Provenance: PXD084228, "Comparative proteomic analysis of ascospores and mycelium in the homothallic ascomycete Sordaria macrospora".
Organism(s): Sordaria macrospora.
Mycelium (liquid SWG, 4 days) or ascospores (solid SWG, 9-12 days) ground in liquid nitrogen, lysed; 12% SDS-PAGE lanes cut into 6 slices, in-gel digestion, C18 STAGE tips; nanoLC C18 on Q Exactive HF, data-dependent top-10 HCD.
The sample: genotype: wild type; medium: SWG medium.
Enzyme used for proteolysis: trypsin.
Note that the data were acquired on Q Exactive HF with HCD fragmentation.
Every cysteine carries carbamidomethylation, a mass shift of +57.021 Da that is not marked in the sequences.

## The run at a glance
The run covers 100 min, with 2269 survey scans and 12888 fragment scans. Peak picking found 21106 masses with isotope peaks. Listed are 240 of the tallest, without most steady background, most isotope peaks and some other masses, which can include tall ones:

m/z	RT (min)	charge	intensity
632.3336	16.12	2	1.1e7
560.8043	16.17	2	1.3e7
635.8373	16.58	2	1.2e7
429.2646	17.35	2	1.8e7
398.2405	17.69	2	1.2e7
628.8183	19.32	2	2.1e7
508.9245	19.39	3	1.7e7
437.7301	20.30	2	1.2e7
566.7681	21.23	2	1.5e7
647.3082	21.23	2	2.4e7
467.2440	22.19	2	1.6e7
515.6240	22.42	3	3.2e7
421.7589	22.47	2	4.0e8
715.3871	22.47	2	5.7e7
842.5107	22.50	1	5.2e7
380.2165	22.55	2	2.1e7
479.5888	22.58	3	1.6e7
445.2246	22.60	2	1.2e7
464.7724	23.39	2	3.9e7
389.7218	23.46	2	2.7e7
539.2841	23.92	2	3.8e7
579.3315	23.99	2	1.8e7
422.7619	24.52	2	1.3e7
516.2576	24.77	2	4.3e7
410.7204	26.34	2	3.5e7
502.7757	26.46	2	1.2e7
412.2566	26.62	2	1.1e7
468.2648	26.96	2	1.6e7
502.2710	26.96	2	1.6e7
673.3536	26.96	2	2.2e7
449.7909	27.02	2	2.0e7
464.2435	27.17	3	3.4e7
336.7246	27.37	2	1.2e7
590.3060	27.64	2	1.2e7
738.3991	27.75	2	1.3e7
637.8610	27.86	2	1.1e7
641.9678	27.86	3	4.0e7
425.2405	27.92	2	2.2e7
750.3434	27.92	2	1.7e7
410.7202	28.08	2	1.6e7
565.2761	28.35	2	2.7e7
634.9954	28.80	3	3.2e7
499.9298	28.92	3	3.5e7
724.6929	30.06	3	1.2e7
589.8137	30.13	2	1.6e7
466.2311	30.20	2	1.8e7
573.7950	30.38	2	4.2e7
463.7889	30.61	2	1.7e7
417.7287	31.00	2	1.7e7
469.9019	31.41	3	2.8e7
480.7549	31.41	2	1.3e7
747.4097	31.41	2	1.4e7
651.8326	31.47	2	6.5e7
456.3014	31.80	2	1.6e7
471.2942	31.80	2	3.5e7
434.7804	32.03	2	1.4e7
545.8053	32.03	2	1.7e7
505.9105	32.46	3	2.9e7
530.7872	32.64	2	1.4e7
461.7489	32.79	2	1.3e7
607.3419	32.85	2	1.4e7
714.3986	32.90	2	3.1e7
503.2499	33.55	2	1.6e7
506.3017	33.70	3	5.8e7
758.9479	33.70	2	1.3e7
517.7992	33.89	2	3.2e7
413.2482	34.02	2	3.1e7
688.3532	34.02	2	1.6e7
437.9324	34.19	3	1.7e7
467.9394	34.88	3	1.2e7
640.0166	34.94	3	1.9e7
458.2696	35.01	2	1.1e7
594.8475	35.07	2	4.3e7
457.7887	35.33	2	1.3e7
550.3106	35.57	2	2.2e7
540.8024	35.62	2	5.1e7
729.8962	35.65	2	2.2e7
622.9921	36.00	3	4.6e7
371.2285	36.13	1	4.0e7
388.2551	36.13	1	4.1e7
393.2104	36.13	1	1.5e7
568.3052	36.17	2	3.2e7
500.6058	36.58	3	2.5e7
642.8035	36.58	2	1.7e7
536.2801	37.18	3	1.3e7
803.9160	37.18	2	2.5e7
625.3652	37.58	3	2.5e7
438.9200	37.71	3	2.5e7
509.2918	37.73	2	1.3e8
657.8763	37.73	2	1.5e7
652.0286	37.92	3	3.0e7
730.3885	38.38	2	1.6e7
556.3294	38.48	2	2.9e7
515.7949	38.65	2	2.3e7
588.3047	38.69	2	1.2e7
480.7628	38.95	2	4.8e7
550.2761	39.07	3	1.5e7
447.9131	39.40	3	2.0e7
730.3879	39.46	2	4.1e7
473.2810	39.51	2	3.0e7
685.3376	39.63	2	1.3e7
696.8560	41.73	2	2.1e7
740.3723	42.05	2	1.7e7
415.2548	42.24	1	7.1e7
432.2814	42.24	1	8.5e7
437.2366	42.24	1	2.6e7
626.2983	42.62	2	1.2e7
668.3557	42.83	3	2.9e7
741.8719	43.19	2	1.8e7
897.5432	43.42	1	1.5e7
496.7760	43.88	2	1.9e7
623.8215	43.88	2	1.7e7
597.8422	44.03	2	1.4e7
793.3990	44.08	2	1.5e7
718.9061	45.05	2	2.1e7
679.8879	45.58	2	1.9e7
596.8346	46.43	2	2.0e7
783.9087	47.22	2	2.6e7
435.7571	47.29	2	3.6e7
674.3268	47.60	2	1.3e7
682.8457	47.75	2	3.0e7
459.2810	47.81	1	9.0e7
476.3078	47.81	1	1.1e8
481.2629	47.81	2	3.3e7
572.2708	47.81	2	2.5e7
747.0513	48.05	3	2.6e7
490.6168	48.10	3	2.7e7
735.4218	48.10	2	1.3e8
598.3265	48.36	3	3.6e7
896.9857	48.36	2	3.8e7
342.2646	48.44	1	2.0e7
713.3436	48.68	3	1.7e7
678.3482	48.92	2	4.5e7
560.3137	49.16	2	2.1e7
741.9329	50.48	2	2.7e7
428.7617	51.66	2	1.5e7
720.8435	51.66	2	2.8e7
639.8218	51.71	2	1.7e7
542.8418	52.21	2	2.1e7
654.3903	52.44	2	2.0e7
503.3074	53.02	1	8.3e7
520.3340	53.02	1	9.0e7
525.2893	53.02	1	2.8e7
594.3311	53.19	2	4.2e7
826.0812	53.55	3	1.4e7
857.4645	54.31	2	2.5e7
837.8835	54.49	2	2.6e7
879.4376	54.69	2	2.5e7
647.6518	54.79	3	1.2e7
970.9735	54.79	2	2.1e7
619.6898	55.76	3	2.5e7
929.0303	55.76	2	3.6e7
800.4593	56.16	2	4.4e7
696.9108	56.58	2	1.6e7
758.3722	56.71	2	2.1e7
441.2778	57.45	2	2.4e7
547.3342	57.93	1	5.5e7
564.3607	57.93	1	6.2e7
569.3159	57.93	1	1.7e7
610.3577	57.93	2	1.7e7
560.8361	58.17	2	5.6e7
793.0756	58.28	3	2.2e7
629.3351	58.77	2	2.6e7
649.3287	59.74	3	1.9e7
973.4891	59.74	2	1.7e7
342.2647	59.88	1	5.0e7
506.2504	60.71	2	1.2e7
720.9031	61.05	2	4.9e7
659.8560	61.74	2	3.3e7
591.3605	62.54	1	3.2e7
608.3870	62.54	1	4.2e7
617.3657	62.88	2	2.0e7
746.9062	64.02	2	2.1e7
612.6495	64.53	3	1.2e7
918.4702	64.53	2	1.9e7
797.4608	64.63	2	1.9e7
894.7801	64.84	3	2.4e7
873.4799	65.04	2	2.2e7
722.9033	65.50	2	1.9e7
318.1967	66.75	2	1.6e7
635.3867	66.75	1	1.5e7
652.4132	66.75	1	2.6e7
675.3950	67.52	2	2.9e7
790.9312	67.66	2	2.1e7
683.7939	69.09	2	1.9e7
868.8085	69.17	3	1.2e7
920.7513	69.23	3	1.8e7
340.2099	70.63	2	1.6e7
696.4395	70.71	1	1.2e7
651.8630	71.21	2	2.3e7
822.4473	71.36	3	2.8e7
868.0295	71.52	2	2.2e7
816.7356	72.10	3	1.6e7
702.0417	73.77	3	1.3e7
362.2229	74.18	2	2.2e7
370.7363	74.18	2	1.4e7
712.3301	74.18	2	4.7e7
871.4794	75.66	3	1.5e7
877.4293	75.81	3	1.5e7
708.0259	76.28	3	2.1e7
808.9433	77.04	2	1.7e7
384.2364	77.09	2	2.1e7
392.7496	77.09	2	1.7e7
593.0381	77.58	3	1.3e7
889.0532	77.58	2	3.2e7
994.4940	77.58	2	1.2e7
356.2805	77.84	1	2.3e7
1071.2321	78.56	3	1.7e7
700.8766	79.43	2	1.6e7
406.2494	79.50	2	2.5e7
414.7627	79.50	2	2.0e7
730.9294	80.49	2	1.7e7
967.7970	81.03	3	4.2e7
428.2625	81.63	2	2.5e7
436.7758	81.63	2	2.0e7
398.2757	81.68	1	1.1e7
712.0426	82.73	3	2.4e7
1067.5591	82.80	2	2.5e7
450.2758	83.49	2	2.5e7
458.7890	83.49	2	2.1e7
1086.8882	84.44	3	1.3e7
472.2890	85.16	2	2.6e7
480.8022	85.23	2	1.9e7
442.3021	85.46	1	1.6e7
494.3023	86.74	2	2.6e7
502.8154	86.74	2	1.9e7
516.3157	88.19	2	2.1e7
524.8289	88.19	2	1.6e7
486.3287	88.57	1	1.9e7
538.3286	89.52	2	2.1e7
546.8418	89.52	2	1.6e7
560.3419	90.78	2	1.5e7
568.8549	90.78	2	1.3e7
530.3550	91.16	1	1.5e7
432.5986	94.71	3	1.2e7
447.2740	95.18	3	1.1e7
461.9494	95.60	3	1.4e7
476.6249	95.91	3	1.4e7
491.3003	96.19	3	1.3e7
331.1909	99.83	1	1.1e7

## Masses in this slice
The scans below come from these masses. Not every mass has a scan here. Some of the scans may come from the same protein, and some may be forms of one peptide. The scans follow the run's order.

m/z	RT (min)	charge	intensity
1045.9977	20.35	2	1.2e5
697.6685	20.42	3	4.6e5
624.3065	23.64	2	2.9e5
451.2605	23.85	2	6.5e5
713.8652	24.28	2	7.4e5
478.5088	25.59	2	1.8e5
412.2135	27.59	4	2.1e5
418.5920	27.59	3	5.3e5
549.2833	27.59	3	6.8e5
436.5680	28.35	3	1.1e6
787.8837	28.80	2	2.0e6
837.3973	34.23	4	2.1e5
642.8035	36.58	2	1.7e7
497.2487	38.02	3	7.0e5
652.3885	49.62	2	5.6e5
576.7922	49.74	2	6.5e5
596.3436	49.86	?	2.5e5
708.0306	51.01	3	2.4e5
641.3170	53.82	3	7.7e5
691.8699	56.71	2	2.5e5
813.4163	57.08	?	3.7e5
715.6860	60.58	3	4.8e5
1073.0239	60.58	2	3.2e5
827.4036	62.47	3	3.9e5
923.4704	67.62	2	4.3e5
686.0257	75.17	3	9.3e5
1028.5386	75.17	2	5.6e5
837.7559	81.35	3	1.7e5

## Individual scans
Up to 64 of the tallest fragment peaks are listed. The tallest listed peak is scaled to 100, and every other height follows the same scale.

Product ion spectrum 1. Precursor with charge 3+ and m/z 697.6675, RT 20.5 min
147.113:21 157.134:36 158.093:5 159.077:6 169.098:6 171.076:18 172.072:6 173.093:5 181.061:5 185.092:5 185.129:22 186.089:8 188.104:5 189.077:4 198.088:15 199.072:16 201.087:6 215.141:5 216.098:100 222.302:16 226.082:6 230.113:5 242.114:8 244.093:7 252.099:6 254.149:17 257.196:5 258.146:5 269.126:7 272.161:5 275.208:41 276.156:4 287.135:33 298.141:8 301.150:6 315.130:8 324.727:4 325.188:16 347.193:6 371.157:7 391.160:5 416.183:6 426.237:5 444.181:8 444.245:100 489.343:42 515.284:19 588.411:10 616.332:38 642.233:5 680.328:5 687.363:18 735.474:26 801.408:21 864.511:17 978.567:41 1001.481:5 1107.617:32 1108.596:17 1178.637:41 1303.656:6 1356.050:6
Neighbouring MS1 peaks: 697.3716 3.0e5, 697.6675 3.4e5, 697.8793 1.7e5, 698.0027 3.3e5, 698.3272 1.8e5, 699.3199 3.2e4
Possible identities:
  ALSAASTTGGASDAENATAPAEK: very high
From: calcium/calmodulin-dependent protein kinase (SMACR_04619, A0A8S9A796)
Identified fragments:
- y1, 147.113
- a2, 157.134
- b2, 185.129
- GGA internal, 186.089
- SAA internal, 230.113
- b3-18, 254.149
- y5(2+), 258.146
- b3, 272.161
- y2, 276.156
- PAE internal, 298.141
- AEN internal, 315.130
- b4-18, 325.188
- y3, 347.193
- y4-18, 426.237
- y4, 444.245
- y5, 515.284
- y6, 616.332
- y7, 687.363
- y8, 801.408
- y10, 1001.481
Likely interfering peptide: TNAENEFVTIKK/2 at m/z 697.37, with b2 216.098, y2 275.208, b3 287.135, y4 489.343, y5 588.411, y6 735.474, y8 978.567, y10 1178.637

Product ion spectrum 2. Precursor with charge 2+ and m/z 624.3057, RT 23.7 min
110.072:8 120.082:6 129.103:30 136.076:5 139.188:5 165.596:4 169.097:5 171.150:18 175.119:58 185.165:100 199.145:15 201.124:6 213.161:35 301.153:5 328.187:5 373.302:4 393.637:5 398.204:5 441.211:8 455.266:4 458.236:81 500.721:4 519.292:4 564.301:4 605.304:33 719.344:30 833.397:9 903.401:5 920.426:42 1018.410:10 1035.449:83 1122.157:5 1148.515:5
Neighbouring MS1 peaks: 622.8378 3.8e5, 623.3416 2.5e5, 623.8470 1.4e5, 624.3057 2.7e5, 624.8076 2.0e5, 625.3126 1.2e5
Possible identities:
  VLDSNNFPADR: very high
From: Uncharacterized protein (SMACR_00736, A0A8S9A4V8)
Identified fragments:
- imm(F), 120.082
- PA internal, 169.097
- y1, 175.119
- a2, 185.165
- b2, 213.161
- b3, 328.187
- y4-17, 441.211
- y4, 458.236
- y5, 605.304
- y6, 719.344
- y7, 833.397
- y8-17, 903.401
- y8, 920.426
- y9-17, 1018.410
- y9, 1035.449

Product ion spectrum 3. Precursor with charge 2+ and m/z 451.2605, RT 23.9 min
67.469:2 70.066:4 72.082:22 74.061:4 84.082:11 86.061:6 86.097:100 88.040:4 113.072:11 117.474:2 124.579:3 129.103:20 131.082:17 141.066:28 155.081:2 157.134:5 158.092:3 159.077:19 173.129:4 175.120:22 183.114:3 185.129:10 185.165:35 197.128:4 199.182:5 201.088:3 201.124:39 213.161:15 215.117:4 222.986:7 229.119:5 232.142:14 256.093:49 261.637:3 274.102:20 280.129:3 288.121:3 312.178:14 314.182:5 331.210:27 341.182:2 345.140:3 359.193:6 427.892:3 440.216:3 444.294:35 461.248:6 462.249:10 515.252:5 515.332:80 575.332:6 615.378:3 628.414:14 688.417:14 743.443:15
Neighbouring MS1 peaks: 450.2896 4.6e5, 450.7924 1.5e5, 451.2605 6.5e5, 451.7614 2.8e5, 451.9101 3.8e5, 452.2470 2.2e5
Possible identities:
  GTDIAIVGR: very high
From: Orotidine 5'-phosphate decarboxylase (SMACR_07225, A0A8S8ZL45)
Identified fragments:
- imm(V), 72.082
- imm(T), 74.061
- imm(L/I), 86.097
- imm(D), 88.040
- a2, 131.082
- b2-18, 141.066
- IA-28 internal, 157.134
- y1-17, 158.092
- b2, 159.077
- y1, 175.120
- IA internal, 185.129
- IV-28 internal, 185.165
- DI-28 internal, 201.124
- IV internal, 213.161
- y2-17, 215.117
- DI internal, 229.119
- y2, 232.142
- b3-18, 256.093
- b3, 274.102
- y3-17, 314.182
- y3, 331.210
- b5-18, 440.216
- y4, 444.294
- y5, 515.332
- y6, 628.414
- y7, 743.443

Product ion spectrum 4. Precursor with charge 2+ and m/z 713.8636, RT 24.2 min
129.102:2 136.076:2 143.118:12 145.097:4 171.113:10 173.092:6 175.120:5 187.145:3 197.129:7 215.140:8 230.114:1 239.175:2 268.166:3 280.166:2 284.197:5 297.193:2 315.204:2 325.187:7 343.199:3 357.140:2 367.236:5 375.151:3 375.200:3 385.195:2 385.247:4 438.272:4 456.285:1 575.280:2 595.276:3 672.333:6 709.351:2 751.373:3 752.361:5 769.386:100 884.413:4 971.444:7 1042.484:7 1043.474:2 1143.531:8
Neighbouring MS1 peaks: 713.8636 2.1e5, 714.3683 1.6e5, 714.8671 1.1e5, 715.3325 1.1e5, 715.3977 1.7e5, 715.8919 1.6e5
Possible identities:
  GIITASDPPAEAER: very high
From: Orotidine 5'-phosphate decarboxylase (SMACR_07225, A0A8S8ZL45)
Identified fragments:
- a2, 143.118
- TA-28 internal, 145.097
- b2, 171.113
- TA internal, 173.092
- y1, 175.120
- IT-28 internal, 187.145
- IT-18 internal, 197.129
- IT internal, 215.140
- b3, 284.197
- b4-18, 367.236
- TASD internal, 375.151
- y3, 375.200
- y7(2+), 385.195
- b4, 385.247
- b5-18, 438.272
- b5, 456.285
- y5, 575.280
- PPAEAE internal, 595.276
- y6, 672.333
- y7-18, 751.373
- y7-17, 752.361
- y7, 769.386
- y8, 884.413
- y9, 971.444
- y10, 1042.484
- y11, 1143.531

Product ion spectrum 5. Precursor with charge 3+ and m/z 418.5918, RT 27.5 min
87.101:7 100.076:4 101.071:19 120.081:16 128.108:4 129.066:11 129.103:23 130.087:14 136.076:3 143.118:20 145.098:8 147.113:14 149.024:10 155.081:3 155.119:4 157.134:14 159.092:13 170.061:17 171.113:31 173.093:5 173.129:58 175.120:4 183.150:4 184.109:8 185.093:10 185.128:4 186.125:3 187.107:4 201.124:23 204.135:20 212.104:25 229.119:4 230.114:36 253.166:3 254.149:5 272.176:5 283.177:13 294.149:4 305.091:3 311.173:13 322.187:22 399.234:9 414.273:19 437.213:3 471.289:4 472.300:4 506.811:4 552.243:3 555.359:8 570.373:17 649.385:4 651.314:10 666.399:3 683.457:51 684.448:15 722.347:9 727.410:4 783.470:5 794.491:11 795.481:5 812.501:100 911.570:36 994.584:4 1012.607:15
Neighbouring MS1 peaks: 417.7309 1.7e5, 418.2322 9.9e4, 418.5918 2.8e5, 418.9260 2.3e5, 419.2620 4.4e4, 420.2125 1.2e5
Possible identities:
  LGATVELRPLGK: very high
From: Peptidase M20 dimerisation domain-containing protein (SMACR_06937, A0A8S8ZS56)
Identified fragments:
- GA-28 internal, 101.071
- GA internal, 129.066
- y1-18, 129.103
- y1-17, 130.087
- a2, 143.118
- AT-28 internal, 145.098
- y1, 147.113
- AT-18 internal, 155.081
- b2, 171.113
- AT internal, 173.093
- TV-28 internal, 173.129
- y2-18, 186.125
- y2-17, 187.107
- TV internal, 201.124
- y2, 204.135
- GAT-18 internal, 212.104
- VE internal, 229.119
- GAT internal, 230.114
- ELR internal, 399.234
- y4, 414.273
- y9(2+), 506.811
- y5, 570.373
- y6, 683.457
- y7-18, 794.491
- y7-17, 795.481
- y7, 812.501
- y8, 911.570

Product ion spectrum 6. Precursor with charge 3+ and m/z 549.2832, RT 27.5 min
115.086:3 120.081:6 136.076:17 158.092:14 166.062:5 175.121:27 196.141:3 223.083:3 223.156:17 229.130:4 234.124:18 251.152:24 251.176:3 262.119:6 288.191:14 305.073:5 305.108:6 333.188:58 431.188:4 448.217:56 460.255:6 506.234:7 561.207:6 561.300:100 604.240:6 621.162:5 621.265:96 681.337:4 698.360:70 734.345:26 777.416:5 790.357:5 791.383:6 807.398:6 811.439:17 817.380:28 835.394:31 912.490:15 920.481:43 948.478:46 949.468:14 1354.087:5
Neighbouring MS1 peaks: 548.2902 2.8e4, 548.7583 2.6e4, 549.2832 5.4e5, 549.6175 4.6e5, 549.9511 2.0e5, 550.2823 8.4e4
Possible identities:
  REGYDITLHLDSAR: very high
From: Branched-chain amino acid aminotransferase (SMACR_01473, A0A8S8ZVB6)
Identified fragments:
- imm(Y), 136.076
- y1-17, 158.092
- y1, 175.121
- LH-28 internal, 223.156
- y2-17, 229.130
- LH internal, 251.152
- y3, 333.188
- y4-17, 431.188
- y4, 448.217
- b4, 506.234
- y5, 561.300
- b5-17, 604.240
- b5, 621.265
- y6-17, 681.337
- y6, 698.360
- b6, 734.345
- a7, 807.398
- y7, 811.439
- b7-18, 817.380
- b7, 835.394
- y8, 912.490
- a8, 920.481
- b8, 948.478

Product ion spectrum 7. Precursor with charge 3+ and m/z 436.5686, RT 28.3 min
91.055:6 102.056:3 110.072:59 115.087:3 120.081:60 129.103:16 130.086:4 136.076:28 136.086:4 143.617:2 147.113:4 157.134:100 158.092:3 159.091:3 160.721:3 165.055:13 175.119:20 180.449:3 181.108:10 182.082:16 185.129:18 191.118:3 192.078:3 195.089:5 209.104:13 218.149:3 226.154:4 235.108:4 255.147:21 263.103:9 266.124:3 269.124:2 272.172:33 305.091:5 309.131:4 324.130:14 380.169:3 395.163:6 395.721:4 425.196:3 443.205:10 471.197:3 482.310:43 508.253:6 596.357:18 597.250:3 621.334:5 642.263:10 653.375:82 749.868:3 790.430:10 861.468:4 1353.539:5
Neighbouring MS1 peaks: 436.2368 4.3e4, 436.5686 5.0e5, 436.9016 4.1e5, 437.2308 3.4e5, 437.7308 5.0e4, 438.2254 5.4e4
Possible identities:
  ALFDAHGNPIPR: very high
From: Uncharacterized protein (SMACR_00736, A0A8S9A4V8)
Identified fragments:
- imm(H), 110.072
- imm(F), 120.081
- a2, 157.134
- y1-17, 158.092
- y1, 175.119
- AH-28 internal, 181.108
- b2, 185.129
- HG internal, 195.089
- AH internal, 209.104
- FD-28 internal, 235.108
- y2-17, 255.147
- FD internal, 263.103
- AHG internal, 266.124
- GNP internal, 269.124
- y2, 272.172
- HGN internal, 309.131
- DAH internal, 324.130
- AHGN internal, 380.169
- y7(2+), 395.721
- FDAH internal, 471.197
- y4, 482.310
- y5, 596.357
- y6, 653.375
- y7, 790.430
- y8, 861.468

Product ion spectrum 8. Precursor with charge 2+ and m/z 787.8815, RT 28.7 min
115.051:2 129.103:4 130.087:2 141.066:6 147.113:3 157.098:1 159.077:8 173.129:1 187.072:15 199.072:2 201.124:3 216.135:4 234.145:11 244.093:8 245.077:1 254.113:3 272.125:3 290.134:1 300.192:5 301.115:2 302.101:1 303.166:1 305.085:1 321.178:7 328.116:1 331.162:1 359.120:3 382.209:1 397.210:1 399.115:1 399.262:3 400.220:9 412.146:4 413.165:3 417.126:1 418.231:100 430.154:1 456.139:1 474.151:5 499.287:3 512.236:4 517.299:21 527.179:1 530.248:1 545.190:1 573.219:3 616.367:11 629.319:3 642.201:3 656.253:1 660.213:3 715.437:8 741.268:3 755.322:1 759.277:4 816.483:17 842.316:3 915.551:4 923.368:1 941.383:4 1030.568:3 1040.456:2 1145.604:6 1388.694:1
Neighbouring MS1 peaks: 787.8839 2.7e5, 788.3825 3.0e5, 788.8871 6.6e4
Possible identities:
  GEGGEDDVTVVVPSSK: very high
From: Branched-chain amino acid aminotransferase (SMACR_01473, A0A8S8ZVB6)
Identified fragments:
- GG internal, 115.051
- y1-18, 129.103
- y1-17, 130.087
- y1, 147.113
- a2, 159.077
- VT-28 internal, 173.129
- b2, 187.072
- VT internal, 201.124
- y2-18, 216.135
- y2, 234.145
- b3, 244.093
- ED internal, 245.077
- PSS-18 internal, 254.113
- PSS internal, 272.125
- VTV internal, 300.192
- b4, 301.115
- GED internal, 302.101
- y3-18, 303.166
- y3, 321.178
- GGED internal, 359.120
- VTVV internal, 399.262
- y4-18, 400.220
- b5-18, 412.146
- GEDD internal, 417.126
- y4, 418.231
- b5, 430.154
- y5-18, 499.287
- y5, 517.299
- b6-18, 527.179
- b6, 545.190
- y6, 616.367
- y12-17(2+), 629.319
- b7-18, 642.201
- b7, 660.213
- y7, 715.437
- b8-18, 741.268
- b8, 759.277
- y8, 816.483
- b9-18, 842.316
- y9, 915.551
- b10-18, 941.383
- b11-18, 1040.456
- y11, 1145.604
- y14, 1388.694

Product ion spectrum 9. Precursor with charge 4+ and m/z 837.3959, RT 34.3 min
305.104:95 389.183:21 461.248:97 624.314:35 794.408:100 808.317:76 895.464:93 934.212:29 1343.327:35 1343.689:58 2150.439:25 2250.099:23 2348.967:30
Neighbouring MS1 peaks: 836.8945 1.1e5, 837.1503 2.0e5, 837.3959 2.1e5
Possible identities:
  GPHDGASDAVTTVSRPDNQPN[+0.9840]GFQTGLYGTQR selected as M+2: low
  GPHDGASDAVTTVSRPDN[+0.9840]QPNGFQTGLYGTQR selected as M+2: very low
From: Uncharacterized protein (SMACR_00736, A0A8S9A4V8), if the peptide is right
Identified fragments, taking the likeliest candidate:
- y4, 461.248
- y5, 624.314
- y7, 794.408
- b9, 808.317
- y8, 895.464

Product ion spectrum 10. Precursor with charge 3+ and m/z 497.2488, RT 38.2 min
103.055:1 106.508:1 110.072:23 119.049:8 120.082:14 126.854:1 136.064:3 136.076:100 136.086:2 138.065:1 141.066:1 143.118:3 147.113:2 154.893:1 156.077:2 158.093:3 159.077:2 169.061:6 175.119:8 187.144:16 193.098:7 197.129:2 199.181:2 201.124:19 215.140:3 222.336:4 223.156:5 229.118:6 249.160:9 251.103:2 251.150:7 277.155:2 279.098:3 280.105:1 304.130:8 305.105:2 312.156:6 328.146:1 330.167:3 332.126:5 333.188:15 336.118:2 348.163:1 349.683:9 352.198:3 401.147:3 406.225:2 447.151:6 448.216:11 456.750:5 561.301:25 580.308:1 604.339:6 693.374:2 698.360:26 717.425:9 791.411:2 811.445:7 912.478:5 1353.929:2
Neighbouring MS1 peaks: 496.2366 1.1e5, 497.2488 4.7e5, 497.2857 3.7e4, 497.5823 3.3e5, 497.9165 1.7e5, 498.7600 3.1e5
Against scan 6, the neutral mass is about 156.10 Da lighter. Shared peaks include that scan's y1, y3, y4, y5, y6 and y7.
Possible identities:
  EGYDITLHLDSAR: very high
From: Branched-chain amino acid aminotransferase (SMACR_01473, A0A8S8ZVB6)
Identified fragments:
- imm(H), 110.072
- imm(Y), 136.076
- y1-17, 158.093
- a2, 159.077
- b2-18, 169.061
- y1, 175.119
- IT-28 internal, 187.144
- IT-18 internal, 197.129
- DI-28 internal, 201.124
- IT internal, 215.140
- LH-28 internal, 223.156
- DI internal, 229.118
- YD-28 internal, 251.103
- LH internal, 251.150
- YD internal, 279.098
- DIT-18 internal, 312.156
- DIT internal, 330.167
- b3-18, 332.126
- y3, 333.188
- GYD internal, 336.118
- y6(2+), 349.683
- TLH internal, 352.198
- y7(2+), 406.225
- b4-18, 447.151
- y4, 448.216
- y8(2+), 456.750
- y5, 561.301
- y6, 698.360
- y7, 811.445

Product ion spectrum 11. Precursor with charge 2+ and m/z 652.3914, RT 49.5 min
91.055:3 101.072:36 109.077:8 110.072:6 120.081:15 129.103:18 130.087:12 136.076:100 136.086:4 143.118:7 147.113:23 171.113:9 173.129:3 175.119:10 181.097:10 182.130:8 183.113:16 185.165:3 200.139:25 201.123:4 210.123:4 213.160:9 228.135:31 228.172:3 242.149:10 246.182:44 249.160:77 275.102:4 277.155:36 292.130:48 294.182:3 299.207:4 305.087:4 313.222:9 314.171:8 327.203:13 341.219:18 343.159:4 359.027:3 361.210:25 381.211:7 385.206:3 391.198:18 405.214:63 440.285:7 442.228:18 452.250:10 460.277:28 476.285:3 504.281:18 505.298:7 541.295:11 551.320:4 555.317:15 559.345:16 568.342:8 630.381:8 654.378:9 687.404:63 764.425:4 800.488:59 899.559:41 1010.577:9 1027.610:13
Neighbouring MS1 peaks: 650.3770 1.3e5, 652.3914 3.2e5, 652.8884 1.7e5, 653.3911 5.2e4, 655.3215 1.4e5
Possible identities:
  IYQVIGAVVDVK: high
From: ATP synthase subunit beta (SMACR_04164, A0A8S8ZKG8)
Identified fragments:
- imm(Q), 101.072
- y1-18, 129.103
- y1-17, 130.087
- imm(Y), 136.076
- IG-28 internal, 143.118
- y1, 147.113
- IG internal, 171.113
- VI-28 internal, 185.165
- QV-28 internal, 200.139
- VI internal, 213.160
- QV internal, 228.135
- y2-18, 228.172
- IGA internal, 242.149
- y2, 246.182
- a2, 249.160
- b2, 277.155
- YQ internal, 292.130
- VVD internal, 314.171
- GAVV internal, 327.203
- QVI internal, 341.219
- y3, 361.210
- AVVD internal, 385.206
- YQV internal, 391.198
- b3, 405.214
- y4, 460.277
- a4, 476.285
- b4, 504.281
- y5, 559.345
- y6, 630.381
- y7, 687.404
- y8, 800.488
- y9, 899.559
- y10, 1027.610

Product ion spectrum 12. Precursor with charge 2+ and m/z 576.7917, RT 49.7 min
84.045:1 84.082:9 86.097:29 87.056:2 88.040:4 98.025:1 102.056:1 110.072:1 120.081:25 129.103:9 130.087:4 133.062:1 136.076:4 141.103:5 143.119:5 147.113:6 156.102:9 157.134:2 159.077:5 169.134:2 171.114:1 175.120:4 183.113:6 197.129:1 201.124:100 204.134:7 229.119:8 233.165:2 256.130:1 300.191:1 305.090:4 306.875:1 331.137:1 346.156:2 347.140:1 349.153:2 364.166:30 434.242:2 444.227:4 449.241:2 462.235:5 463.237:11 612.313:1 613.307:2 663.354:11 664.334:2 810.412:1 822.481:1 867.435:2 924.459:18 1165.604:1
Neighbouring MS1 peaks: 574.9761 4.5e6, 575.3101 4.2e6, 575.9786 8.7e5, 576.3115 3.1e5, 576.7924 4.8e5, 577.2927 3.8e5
Possible identities:
  DIGGFSLVCGK: very high
From: Uncharacterized protein (SMACR_00736, A0A8S9A4V8)
Identified fragments:
- imm(K-17), 84.082
- imm(L/I), 86.097
- a1, 88.040
- imm(F), 120.081
- y1-18, 129.103
- y1-17, 130.087
- IG-28 internal, 143.119
- y1, 147.113
- IG internal, 171.114
- a2, 201.124
- y2, 204.134
- b2, 229.119
- SLV internal, 300.191
- y3-18, 346.156
- y3-17, 347.140
- GGFS internal, 349.153
- y3, 364.166
- y4, 463.237
- y6, 663.354
- y7, 810.412
- y8, 867.435
- y9, 924.459

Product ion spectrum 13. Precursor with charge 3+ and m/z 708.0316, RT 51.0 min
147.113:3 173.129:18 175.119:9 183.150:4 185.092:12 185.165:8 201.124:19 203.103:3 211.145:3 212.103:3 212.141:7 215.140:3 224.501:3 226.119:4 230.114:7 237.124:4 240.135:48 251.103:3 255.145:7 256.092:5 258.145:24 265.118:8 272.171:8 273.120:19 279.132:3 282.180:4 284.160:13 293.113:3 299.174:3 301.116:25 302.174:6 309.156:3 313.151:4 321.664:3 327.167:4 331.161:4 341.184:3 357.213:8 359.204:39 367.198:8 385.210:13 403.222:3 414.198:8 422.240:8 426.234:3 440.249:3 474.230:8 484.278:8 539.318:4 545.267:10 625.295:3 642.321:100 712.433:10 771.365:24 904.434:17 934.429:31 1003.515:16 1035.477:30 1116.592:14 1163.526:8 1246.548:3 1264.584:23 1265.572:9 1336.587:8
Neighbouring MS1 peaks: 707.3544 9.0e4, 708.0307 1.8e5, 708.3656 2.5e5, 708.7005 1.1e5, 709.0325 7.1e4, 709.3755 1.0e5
Possible identities:
  GSIVSITTVTQTYEPADSPR: very high
From: Orotidine 5'-phosphate decarboxylase (SMACR_07225, A0A8S8ZL45)
Identified fragments:
- SI-28 internal, 173.129
- y1, 175.119
- SP internal, 185.092
- SI internal, 201.124
- TT internal, 203.103
- TQ-18 internal, 212.103
- IT internal, 215.140
- TQ internal, 230.114
- TY-28 internal, 237.124
- b3-18, 240.135
- y2-17, 255.145
- b3, 258.145
- TY internal, 265.118
- y2, 272.171
- YE internal, 293.113
- y6-17(2+), 313.151
- y6(2+), 321.664
- TQT internal, 331.161
- b4, 357.213
- y3, 359.204
- SITT internal, 403.222
- b5-18, 426.234
- y4, 474.230
- b6-18, 539.318
- y5, 545.267
- y6-17, 625.295
- y6, 642.321
- y7, 771.365
- y8, 934.429
- y9, 1035.477
- y10, 1163.526
- y11, 1264.584

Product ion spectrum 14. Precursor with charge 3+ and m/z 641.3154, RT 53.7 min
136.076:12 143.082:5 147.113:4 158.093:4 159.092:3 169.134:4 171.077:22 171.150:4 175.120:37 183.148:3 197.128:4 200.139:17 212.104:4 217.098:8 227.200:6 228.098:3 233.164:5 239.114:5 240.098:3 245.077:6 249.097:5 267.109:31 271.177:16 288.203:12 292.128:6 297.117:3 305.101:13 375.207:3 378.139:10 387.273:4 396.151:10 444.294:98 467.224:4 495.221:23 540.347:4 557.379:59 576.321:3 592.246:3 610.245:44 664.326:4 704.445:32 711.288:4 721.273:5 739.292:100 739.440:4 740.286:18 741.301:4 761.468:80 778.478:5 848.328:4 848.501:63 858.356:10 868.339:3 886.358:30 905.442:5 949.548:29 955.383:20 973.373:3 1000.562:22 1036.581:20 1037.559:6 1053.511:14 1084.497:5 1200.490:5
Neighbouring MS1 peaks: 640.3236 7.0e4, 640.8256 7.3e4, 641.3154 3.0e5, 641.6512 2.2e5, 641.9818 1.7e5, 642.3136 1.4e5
Possible identities:
  HEEVDEFSTSGFIGVIR: very high
From: Branched-chain amino acid aminotransferase (SMACR_01473, A0A8S8ZVB6)
Identified fragments:
- y1-17, 158.093
- y1, 175.120
- a2, 239.114
- DE internal, 245.077
- b2-18, 249.097
- b2, 267.109
- y2-17, 271.177
- y2, 288.203
- SGF internal, 292.128
- GFIG internal, 375.207
- b3-18, 378.139
- y3, 387.273
- b3, 396.151
- y4, 444.294
- a4, 467.224
- b4, 495.221
- y5-17, 540.347
- y5, 557.379
- b5, 610.245
- y6, 704.445
- b6-18, 721.273
- b6, 739.292
- y7, 761.468
- y8, 848.501
- b7, 886.358
- y9, 949.548
- b8-18, 955.383
- y10, 1036.581
- b11-18, 1200.490

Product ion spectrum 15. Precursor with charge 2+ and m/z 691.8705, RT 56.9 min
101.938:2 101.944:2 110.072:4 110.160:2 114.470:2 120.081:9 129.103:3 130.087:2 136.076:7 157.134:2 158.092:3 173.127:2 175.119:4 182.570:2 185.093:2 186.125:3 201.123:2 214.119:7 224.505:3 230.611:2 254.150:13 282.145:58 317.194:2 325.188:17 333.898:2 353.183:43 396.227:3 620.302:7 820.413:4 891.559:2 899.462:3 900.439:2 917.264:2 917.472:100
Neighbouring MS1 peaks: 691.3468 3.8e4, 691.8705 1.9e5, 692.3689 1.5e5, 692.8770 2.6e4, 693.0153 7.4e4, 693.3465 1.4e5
Possible identities:
  [-17.0265]-QAVAIPSISSEAAR: very high
From: Peptidase M20 dimerisation domain-containing protein (SMACR_06937, A0A8S8ZS56)
Identified fragments:
- y1-17, 158.092
- SI-28 internal, 173.127
- y1, 175.119
- PS internal, 185.093
- SI internal, 201.123
- a3, 254.150
- b3, 282.145
- y3, 317.194
- a4, 325.188
- b4, 353.183
- y6, 620.302
- y8, 820.413
- y9-18, 899.462
- y9-17, 900.439
- y9, 917.472

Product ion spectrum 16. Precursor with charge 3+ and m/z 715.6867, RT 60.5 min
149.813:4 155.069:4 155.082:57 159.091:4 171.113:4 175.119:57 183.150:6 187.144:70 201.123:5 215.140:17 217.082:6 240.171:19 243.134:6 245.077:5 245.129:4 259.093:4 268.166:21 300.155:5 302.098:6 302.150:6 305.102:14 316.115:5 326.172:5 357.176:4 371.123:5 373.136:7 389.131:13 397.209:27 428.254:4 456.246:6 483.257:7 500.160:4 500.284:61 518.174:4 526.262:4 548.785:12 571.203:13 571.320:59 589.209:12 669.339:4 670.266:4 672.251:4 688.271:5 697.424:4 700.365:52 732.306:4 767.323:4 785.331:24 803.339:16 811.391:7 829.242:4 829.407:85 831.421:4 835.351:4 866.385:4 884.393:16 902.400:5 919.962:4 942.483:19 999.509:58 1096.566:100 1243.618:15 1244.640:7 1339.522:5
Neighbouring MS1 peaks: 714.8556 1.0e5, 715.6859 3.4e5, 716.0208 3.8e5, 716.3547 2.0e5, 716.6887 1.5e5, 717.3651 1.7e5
Possible identities:
  TISEGDEAVFPGIEEAPLDR: very high
From: Orotidine 5'-phosphate decarboxylase (SMACR_07225, A0A8S8ZL45)
Identified fragments:
- PG internal, 155.082
- AV internal, 171.113
- y1, 175.119
- a2, 187.144
- IS internal, 201.123
- b2, 215.140
- SE internal, 217.082
- IE internal, 243.134
- DE internal, 245.077
- FP internal, 245.129
- EE internal, 259.093
- PGI internal, 268.166
- EAV internal, 300.155
- EGD internal, 302.098
- FPG internal, 302.150
- DEA internal, 316.115
- PLD internal, 326.172
- GDEA internal, 373.136
- SEGD internal, 389.131
- PGIE internal, 397.209
- y4-17, 483.257
- y4, 500.284
- y10(2+), 548.785
- y5, 571.320
- y6, 700.365
- b7, 732.306
- b8-18, 785.331
- b8, 803.339
- y7-18, 811.391
- y7, 829.407
- b9-18, 884.393
- b9, 902.400
- y8, 942.483
- y9, 999.509
- y10, 1096.566
- y11, 1243.618

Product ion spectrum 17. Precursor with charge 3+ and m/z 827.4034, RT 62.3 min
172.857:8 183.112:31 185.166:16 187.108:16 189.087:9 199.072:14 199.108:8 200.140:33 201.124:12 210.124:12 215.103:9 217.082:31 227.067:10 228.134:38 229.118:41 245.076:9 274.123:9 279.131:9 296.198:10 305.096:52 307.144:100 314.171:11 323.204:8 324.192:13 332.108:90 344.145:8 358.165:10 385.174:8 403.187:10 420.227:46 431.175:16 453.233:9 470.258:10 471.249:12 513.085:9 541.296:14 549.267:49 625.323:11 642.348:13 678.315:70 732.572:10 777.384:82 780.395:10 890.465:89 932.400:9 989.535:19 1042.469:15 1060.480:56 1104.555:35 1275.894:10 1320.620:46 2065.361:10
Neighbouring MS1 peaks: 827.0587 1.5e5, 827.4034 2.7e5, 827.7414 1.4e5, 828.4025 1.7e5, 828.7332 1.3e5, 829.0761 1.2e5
Possible identities:
  QVIEATSSEDVSEDVLVEELCK selected as M+1: very high
From: Uncharacterized protein (SMACR_00736, A0A8S9A4V8)
Identified fragments:
- VS internal, 187.108
- TS internal, 189.087
- SE-18 internal, 199.072
- a2, 200.140
- VE-28 internal, 201.124
- b2-18, 210.124
- DV internal, 215.103
- SE internal, 217.082
- ED-18 internal, 227.067
- b2, 228.134
- VE internal, 229.118
- ED internal, 245.076
- LC internal, 274.123
- y2, 307.144
- IEA internal, 314.171
- b3-18, 323.204
- b3-17, 324.192
- SED internal, 332.108
- EDV internal, 344.145
- y3, 420.227
- SEDV internal, 431.175
- b4-17, 453.233
- b4, 470.258
- b5, 541.296
- y4, 549.267
- b6-17, 625.323
- b6, 642.348
- y5, 678.315
- y6, 777.384
- y7, 890.465
- y8, 989.535
- b10-18, 1042.469
- b10, 1060.480
- y9, 1104.555
- y11, 1320.620

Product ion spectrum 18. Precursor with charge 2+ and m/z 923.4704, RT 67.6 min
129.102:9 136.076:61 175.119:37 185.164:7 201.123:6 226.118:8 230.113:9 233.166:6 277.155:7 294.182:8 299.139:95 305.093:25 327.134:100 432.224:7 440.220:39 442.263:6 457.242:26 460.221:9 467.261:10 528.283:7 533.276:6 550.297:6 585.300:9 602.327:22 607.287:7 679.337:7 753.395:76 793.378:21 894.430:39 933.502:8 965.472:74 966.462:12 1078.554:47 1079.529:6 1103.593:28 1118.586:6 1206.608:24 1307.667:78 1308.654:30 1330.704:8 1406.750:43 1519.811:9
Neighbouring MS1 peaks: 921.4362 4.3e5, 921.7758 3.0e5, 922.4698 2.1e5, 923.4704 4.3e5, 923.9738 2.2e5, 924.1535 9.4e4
Possible identities:
  YYIVTQLATGGELFDR: very high
From: calcium/calmodulin-dependent protein kinase (SMACR_04619, A0A8S9A796)
Identified fragments:
- imm(Y), 136.076
- y1, 175.119
- VT internal, 201.123
- TQ internal, 230.113
- YI internal, 277.155
- a2, 299.139
- b2, 327.134
- b3, 440.220
- IVTQ internal, 442.263
- y4-17, 533.276
- y4, 550.297
- y5, 679.337
- y7, 793.378
- y8, 894.430
- y9, 965.472
- y10, 1078.554
- y11, 1206.608
- y12, 1307.667
- y13, 1406.750
- y14, 1519.811

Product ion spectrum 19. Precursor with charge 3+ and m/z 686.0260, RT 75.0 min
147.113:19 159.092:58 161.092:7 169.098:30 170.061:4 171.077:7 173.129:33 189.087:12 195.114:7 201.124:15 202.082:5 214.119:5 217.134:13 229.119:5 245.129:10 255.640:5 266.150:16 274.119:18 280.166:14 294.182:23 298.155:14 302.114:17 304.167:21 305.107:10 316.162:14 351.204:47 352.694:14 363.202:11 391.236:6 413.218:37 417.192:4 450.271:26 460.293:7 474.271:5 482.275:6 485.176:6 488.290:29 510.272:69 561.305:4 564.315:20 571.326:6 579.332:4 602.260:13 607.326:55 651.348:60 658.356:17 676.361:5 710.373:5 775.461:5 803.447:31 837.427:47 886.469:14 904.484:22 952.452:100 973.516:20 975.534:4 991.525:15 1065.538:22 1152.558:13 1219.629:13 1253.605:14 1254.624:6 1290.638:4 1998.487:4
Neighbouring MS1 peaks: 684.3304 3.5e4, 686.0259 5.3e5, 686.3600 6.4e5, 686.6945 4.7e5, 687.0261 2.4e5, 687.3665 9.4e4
Possible identities:
  APFPPPPVTSIDWSNVGFK: moderate
  PAFPPPPVTSIDWSNVGFK: very low
The peaks leave doubt about the order of one residue pair.
From: Branched-chain amino acid aminotransferase (SMACR_01473, A0A8S8ZVB6), if the peptide is right
Identified fragments, taking the likeliest candidate:
- y1, 147.113
- imm(W), 159.092
- TS-28 internal, 161.092
- b2, 169.098
- TS-18 internal, 171.077
- VT-28 internal, 173.129
- TS internal, 189.087
- PP internal, 195.114
- VT internal, 201.124
- SN internal, 202.082
- NV internal, 214.119
- PF-28 internal, 217.134
- ID internal, 229.119
- PF internal, 245.129
- WS internal, 274.119
- y2, 294.182
- b3-18, 298.155
- DW internal, 302.114
- VGF internal, 304.167
- b3, 316.162
- y3, 351.204
- PPPV internal, 391.236
- b4, 413.218
- y4, 450.271
- a5, 482.275
- PPPPV internal, 488.290
- b5, 510.272
- y5, 564.315
- a6, 579.332
- b6, 607.326
- y6, 651.348
- b8, 803.447
- y7, 837.427
- y8, 952.452
- b10-18, 973.516
- b10, 991.525
- y9, 1065.538
- b12, 1219.629
- y11, 1253.605

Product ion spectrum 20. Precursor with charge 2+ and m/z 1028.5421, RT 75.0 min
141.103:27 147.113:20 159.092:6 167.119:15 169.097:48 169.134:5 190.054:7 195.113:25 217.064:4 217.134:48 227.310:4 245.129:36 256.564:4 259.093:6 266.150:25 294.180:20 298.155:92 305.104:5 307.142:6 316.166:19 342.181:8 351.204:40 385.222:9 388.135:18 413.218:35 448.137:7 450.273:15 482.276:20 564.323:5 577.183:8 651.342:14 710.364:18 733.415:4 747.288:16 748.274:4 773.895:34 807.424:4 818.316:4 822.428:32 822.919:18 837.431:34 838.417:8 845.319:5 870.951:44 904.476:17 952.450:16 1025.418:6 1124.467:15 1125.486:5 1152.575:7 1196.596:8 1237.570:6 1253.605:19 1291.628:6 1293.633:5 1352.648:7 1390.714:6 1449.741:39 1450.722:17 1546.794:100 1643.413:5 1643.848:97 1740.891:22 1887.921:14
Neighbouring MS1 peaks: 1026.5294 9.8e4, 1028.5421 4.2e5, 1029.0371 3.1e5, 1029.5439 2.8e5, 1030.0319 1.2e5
Possible identities:
  APFPPPPVTSIDWSNVGFK: high
From: Branched-chain amino acid aminotransferase (SMACR_01473, A0A8S8ZVB6)
Identified fragments:
- a2, 141.103
- y1, 147.113
- imm(W), 159.092
- PP-28 internal, 167.119
- b2, 169.097
- PP internal, 195.113
- PF-28 internal, 217.134
- PF internal, 245.129
- y2, 294.180
- b3-18, 298.155
- b3, 316.166
- PFP internal, 342.181
- y3, 351.204
- a4, 385.222
- b4, 413.218
- y4, 450.273
- y5, 564.323
- y6, 651.342
- y14(2+), 773.895
- y15(2+), 822.428
- y7, 837.431
- y16(2+), 870.951
- b9, 904.476
- y8, 952.450
- y10, 1152.575
- y11, 1253.605
- y13, 1449.741
- y14, 1546.794
- y15, 1643.848
- y16, 1740.891

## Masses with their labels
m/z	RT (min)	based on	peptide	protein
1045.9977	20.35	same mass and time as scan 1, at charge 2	ALSAASTTGGASDAENATAPAEK	calcium/calmodulin-dependent protein kinase (A0A8S9A796)
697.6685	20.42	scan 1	ALSAASTTGGASDAENATAPAEK	calcium/calmodulin-dependent protein kinase (A0A8S9A796)
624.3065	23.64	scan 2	VLDSNNFPADR	Uncharacterized protein (A0A8S9A4V8)
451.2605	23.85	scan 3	GTDIAIVGR	Orotidine 5'-phosphate decarboxylase (A0A8S8ZL45)
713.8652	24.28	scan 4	GIITASDPPAEAER	Orotidine 5'-phosphate decarboxylase (A0A8S8ZL45)
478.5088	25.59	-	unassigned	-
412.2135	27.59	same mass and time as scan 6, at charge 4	REGYDITLHLDSAR	Branched-chain amino acid aminotransferase (A0A8S8ZVB6)
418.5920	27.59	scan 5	LGATVELRPLGK	Peptidase M20 dimerisation domain-containing protein (A0A8S8ZS56)
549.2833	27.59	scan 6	REGYDITLHLDSAR	Branched-chain amino acid aminotransferase (A0A8S8ZVB6)
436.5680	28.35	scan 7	ALFDAHGNPIPR	Uncharacterized protein (A0A8S9A4V8)
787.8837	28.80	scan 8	GEGGEDDVTVVVPSSK	Branched-chain amino acid aminotransferase (A0A8S8ZVB6)
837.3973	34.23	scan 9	GPHDGASDAVTTVSRPDNQPN[+0.9840]GFQTGLYGTQR selected as M+2 (only a guess)	Uncharacterized protein (A0A8S9A4V8), if the peptide is right
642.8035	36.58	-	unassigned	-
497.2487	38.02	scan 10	EGYDITLHLDSAR	Branched-chain amino acid aminotransferase (A0A8S8ZVB6)
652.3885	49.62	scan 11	IYQVIGAVVDVK	ATP synthase subunit beta (A0A8S8ZKG8)
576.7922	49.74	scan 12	DIGGFSLVCGK	Uncharacterized protein (A0A8S9A4V8)
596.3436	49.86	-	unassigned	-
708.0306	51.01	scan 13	GSIVSITTVTQTYEPADSPR	Orotidine 5'-phosphate decarboxylase (A0A8S8ZL45)
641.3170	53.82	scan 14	HEEVDEFSTSGFIGVIR	Branched-chain amino acid aminotransferase (A0A8S8ZVB6)
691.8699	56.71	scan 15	[-17.0265]-QAVAIPSISSEAAR	Peptidase M20 dimerisation domain-containing protein (A0A8S8ZS56)
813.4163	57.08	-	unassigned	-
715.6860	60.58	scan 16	TISEGDEAVFPGIEEAPLDR	Orotidine 5'-phosphate decarboxylase (A0A8S8ZL45)
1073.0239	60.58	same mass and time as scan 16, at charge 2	TISEGDEAVFPGIEEAPLDR	Orotidine 5'-phosphate decarboxylase (A0A8S8ZL45)
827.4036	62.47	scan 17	QVIEATSSEDVSEDVLVEELCK selected as M+1	Uncharacterized protein (A0A8S9A4V8)
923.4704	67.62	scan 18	YYIVTQLATGGELFDR	calcium/calmodulin-dependent protein kinase (A0A8S9A796)
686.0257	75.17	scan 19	APFPPPPVTSIDWSNVGFK (uncertain)	Branched-chain amino acid aminotransferase (A0A8S8ZVB6), if the peptide is right
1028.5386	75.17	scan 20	APFPPPPVTSIDWSNVGFK	Branched-chain amino acid aminotransferase (A0A8S8ZVB6)
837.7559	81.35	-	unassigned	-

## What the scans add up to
- Scans 1 and 18: 2 peptides of calcium/calmodulin-dependent protein kinase (SMACR_04619, A0A8S9A796). These scans cover residues 92-107 and 346-368 of its 413 residues.
- Scans 2, 7, 12 and 17: 4 peptides of Uncharacterized protein (SMACR_00736, A0A8S9A4V8). These scans cover residues 134-144, 212-244 and 335-346 of its 372 residues. Scan 9 may belong here too.
- Scans 3, 4, 13 and 16: 4 peptides of Orotidine 5'-phosphate decarboxylase (SMACR_07225, A0A8S8ZL45). These scans cover residues 207-226, 230-249 and 357-379 of its 396 residues.
- Scans 5 and 15: 2 peptides of Peptidase M20 dimerisation domain-containing protein (SMACR_06937, A0A8S8ZS56). These scans cover residues 82-95 and 113-124 of its 533 residues.
- Scans 6, 8, 10, 14 and 20: 5 peptides of Branched-chain amino acid aminotransferase (SMACR_01473, A0A8S8ZVB6). These scans cover residues 2-20 and 209-255 of its 346 residues. Scan 19 may belong here too.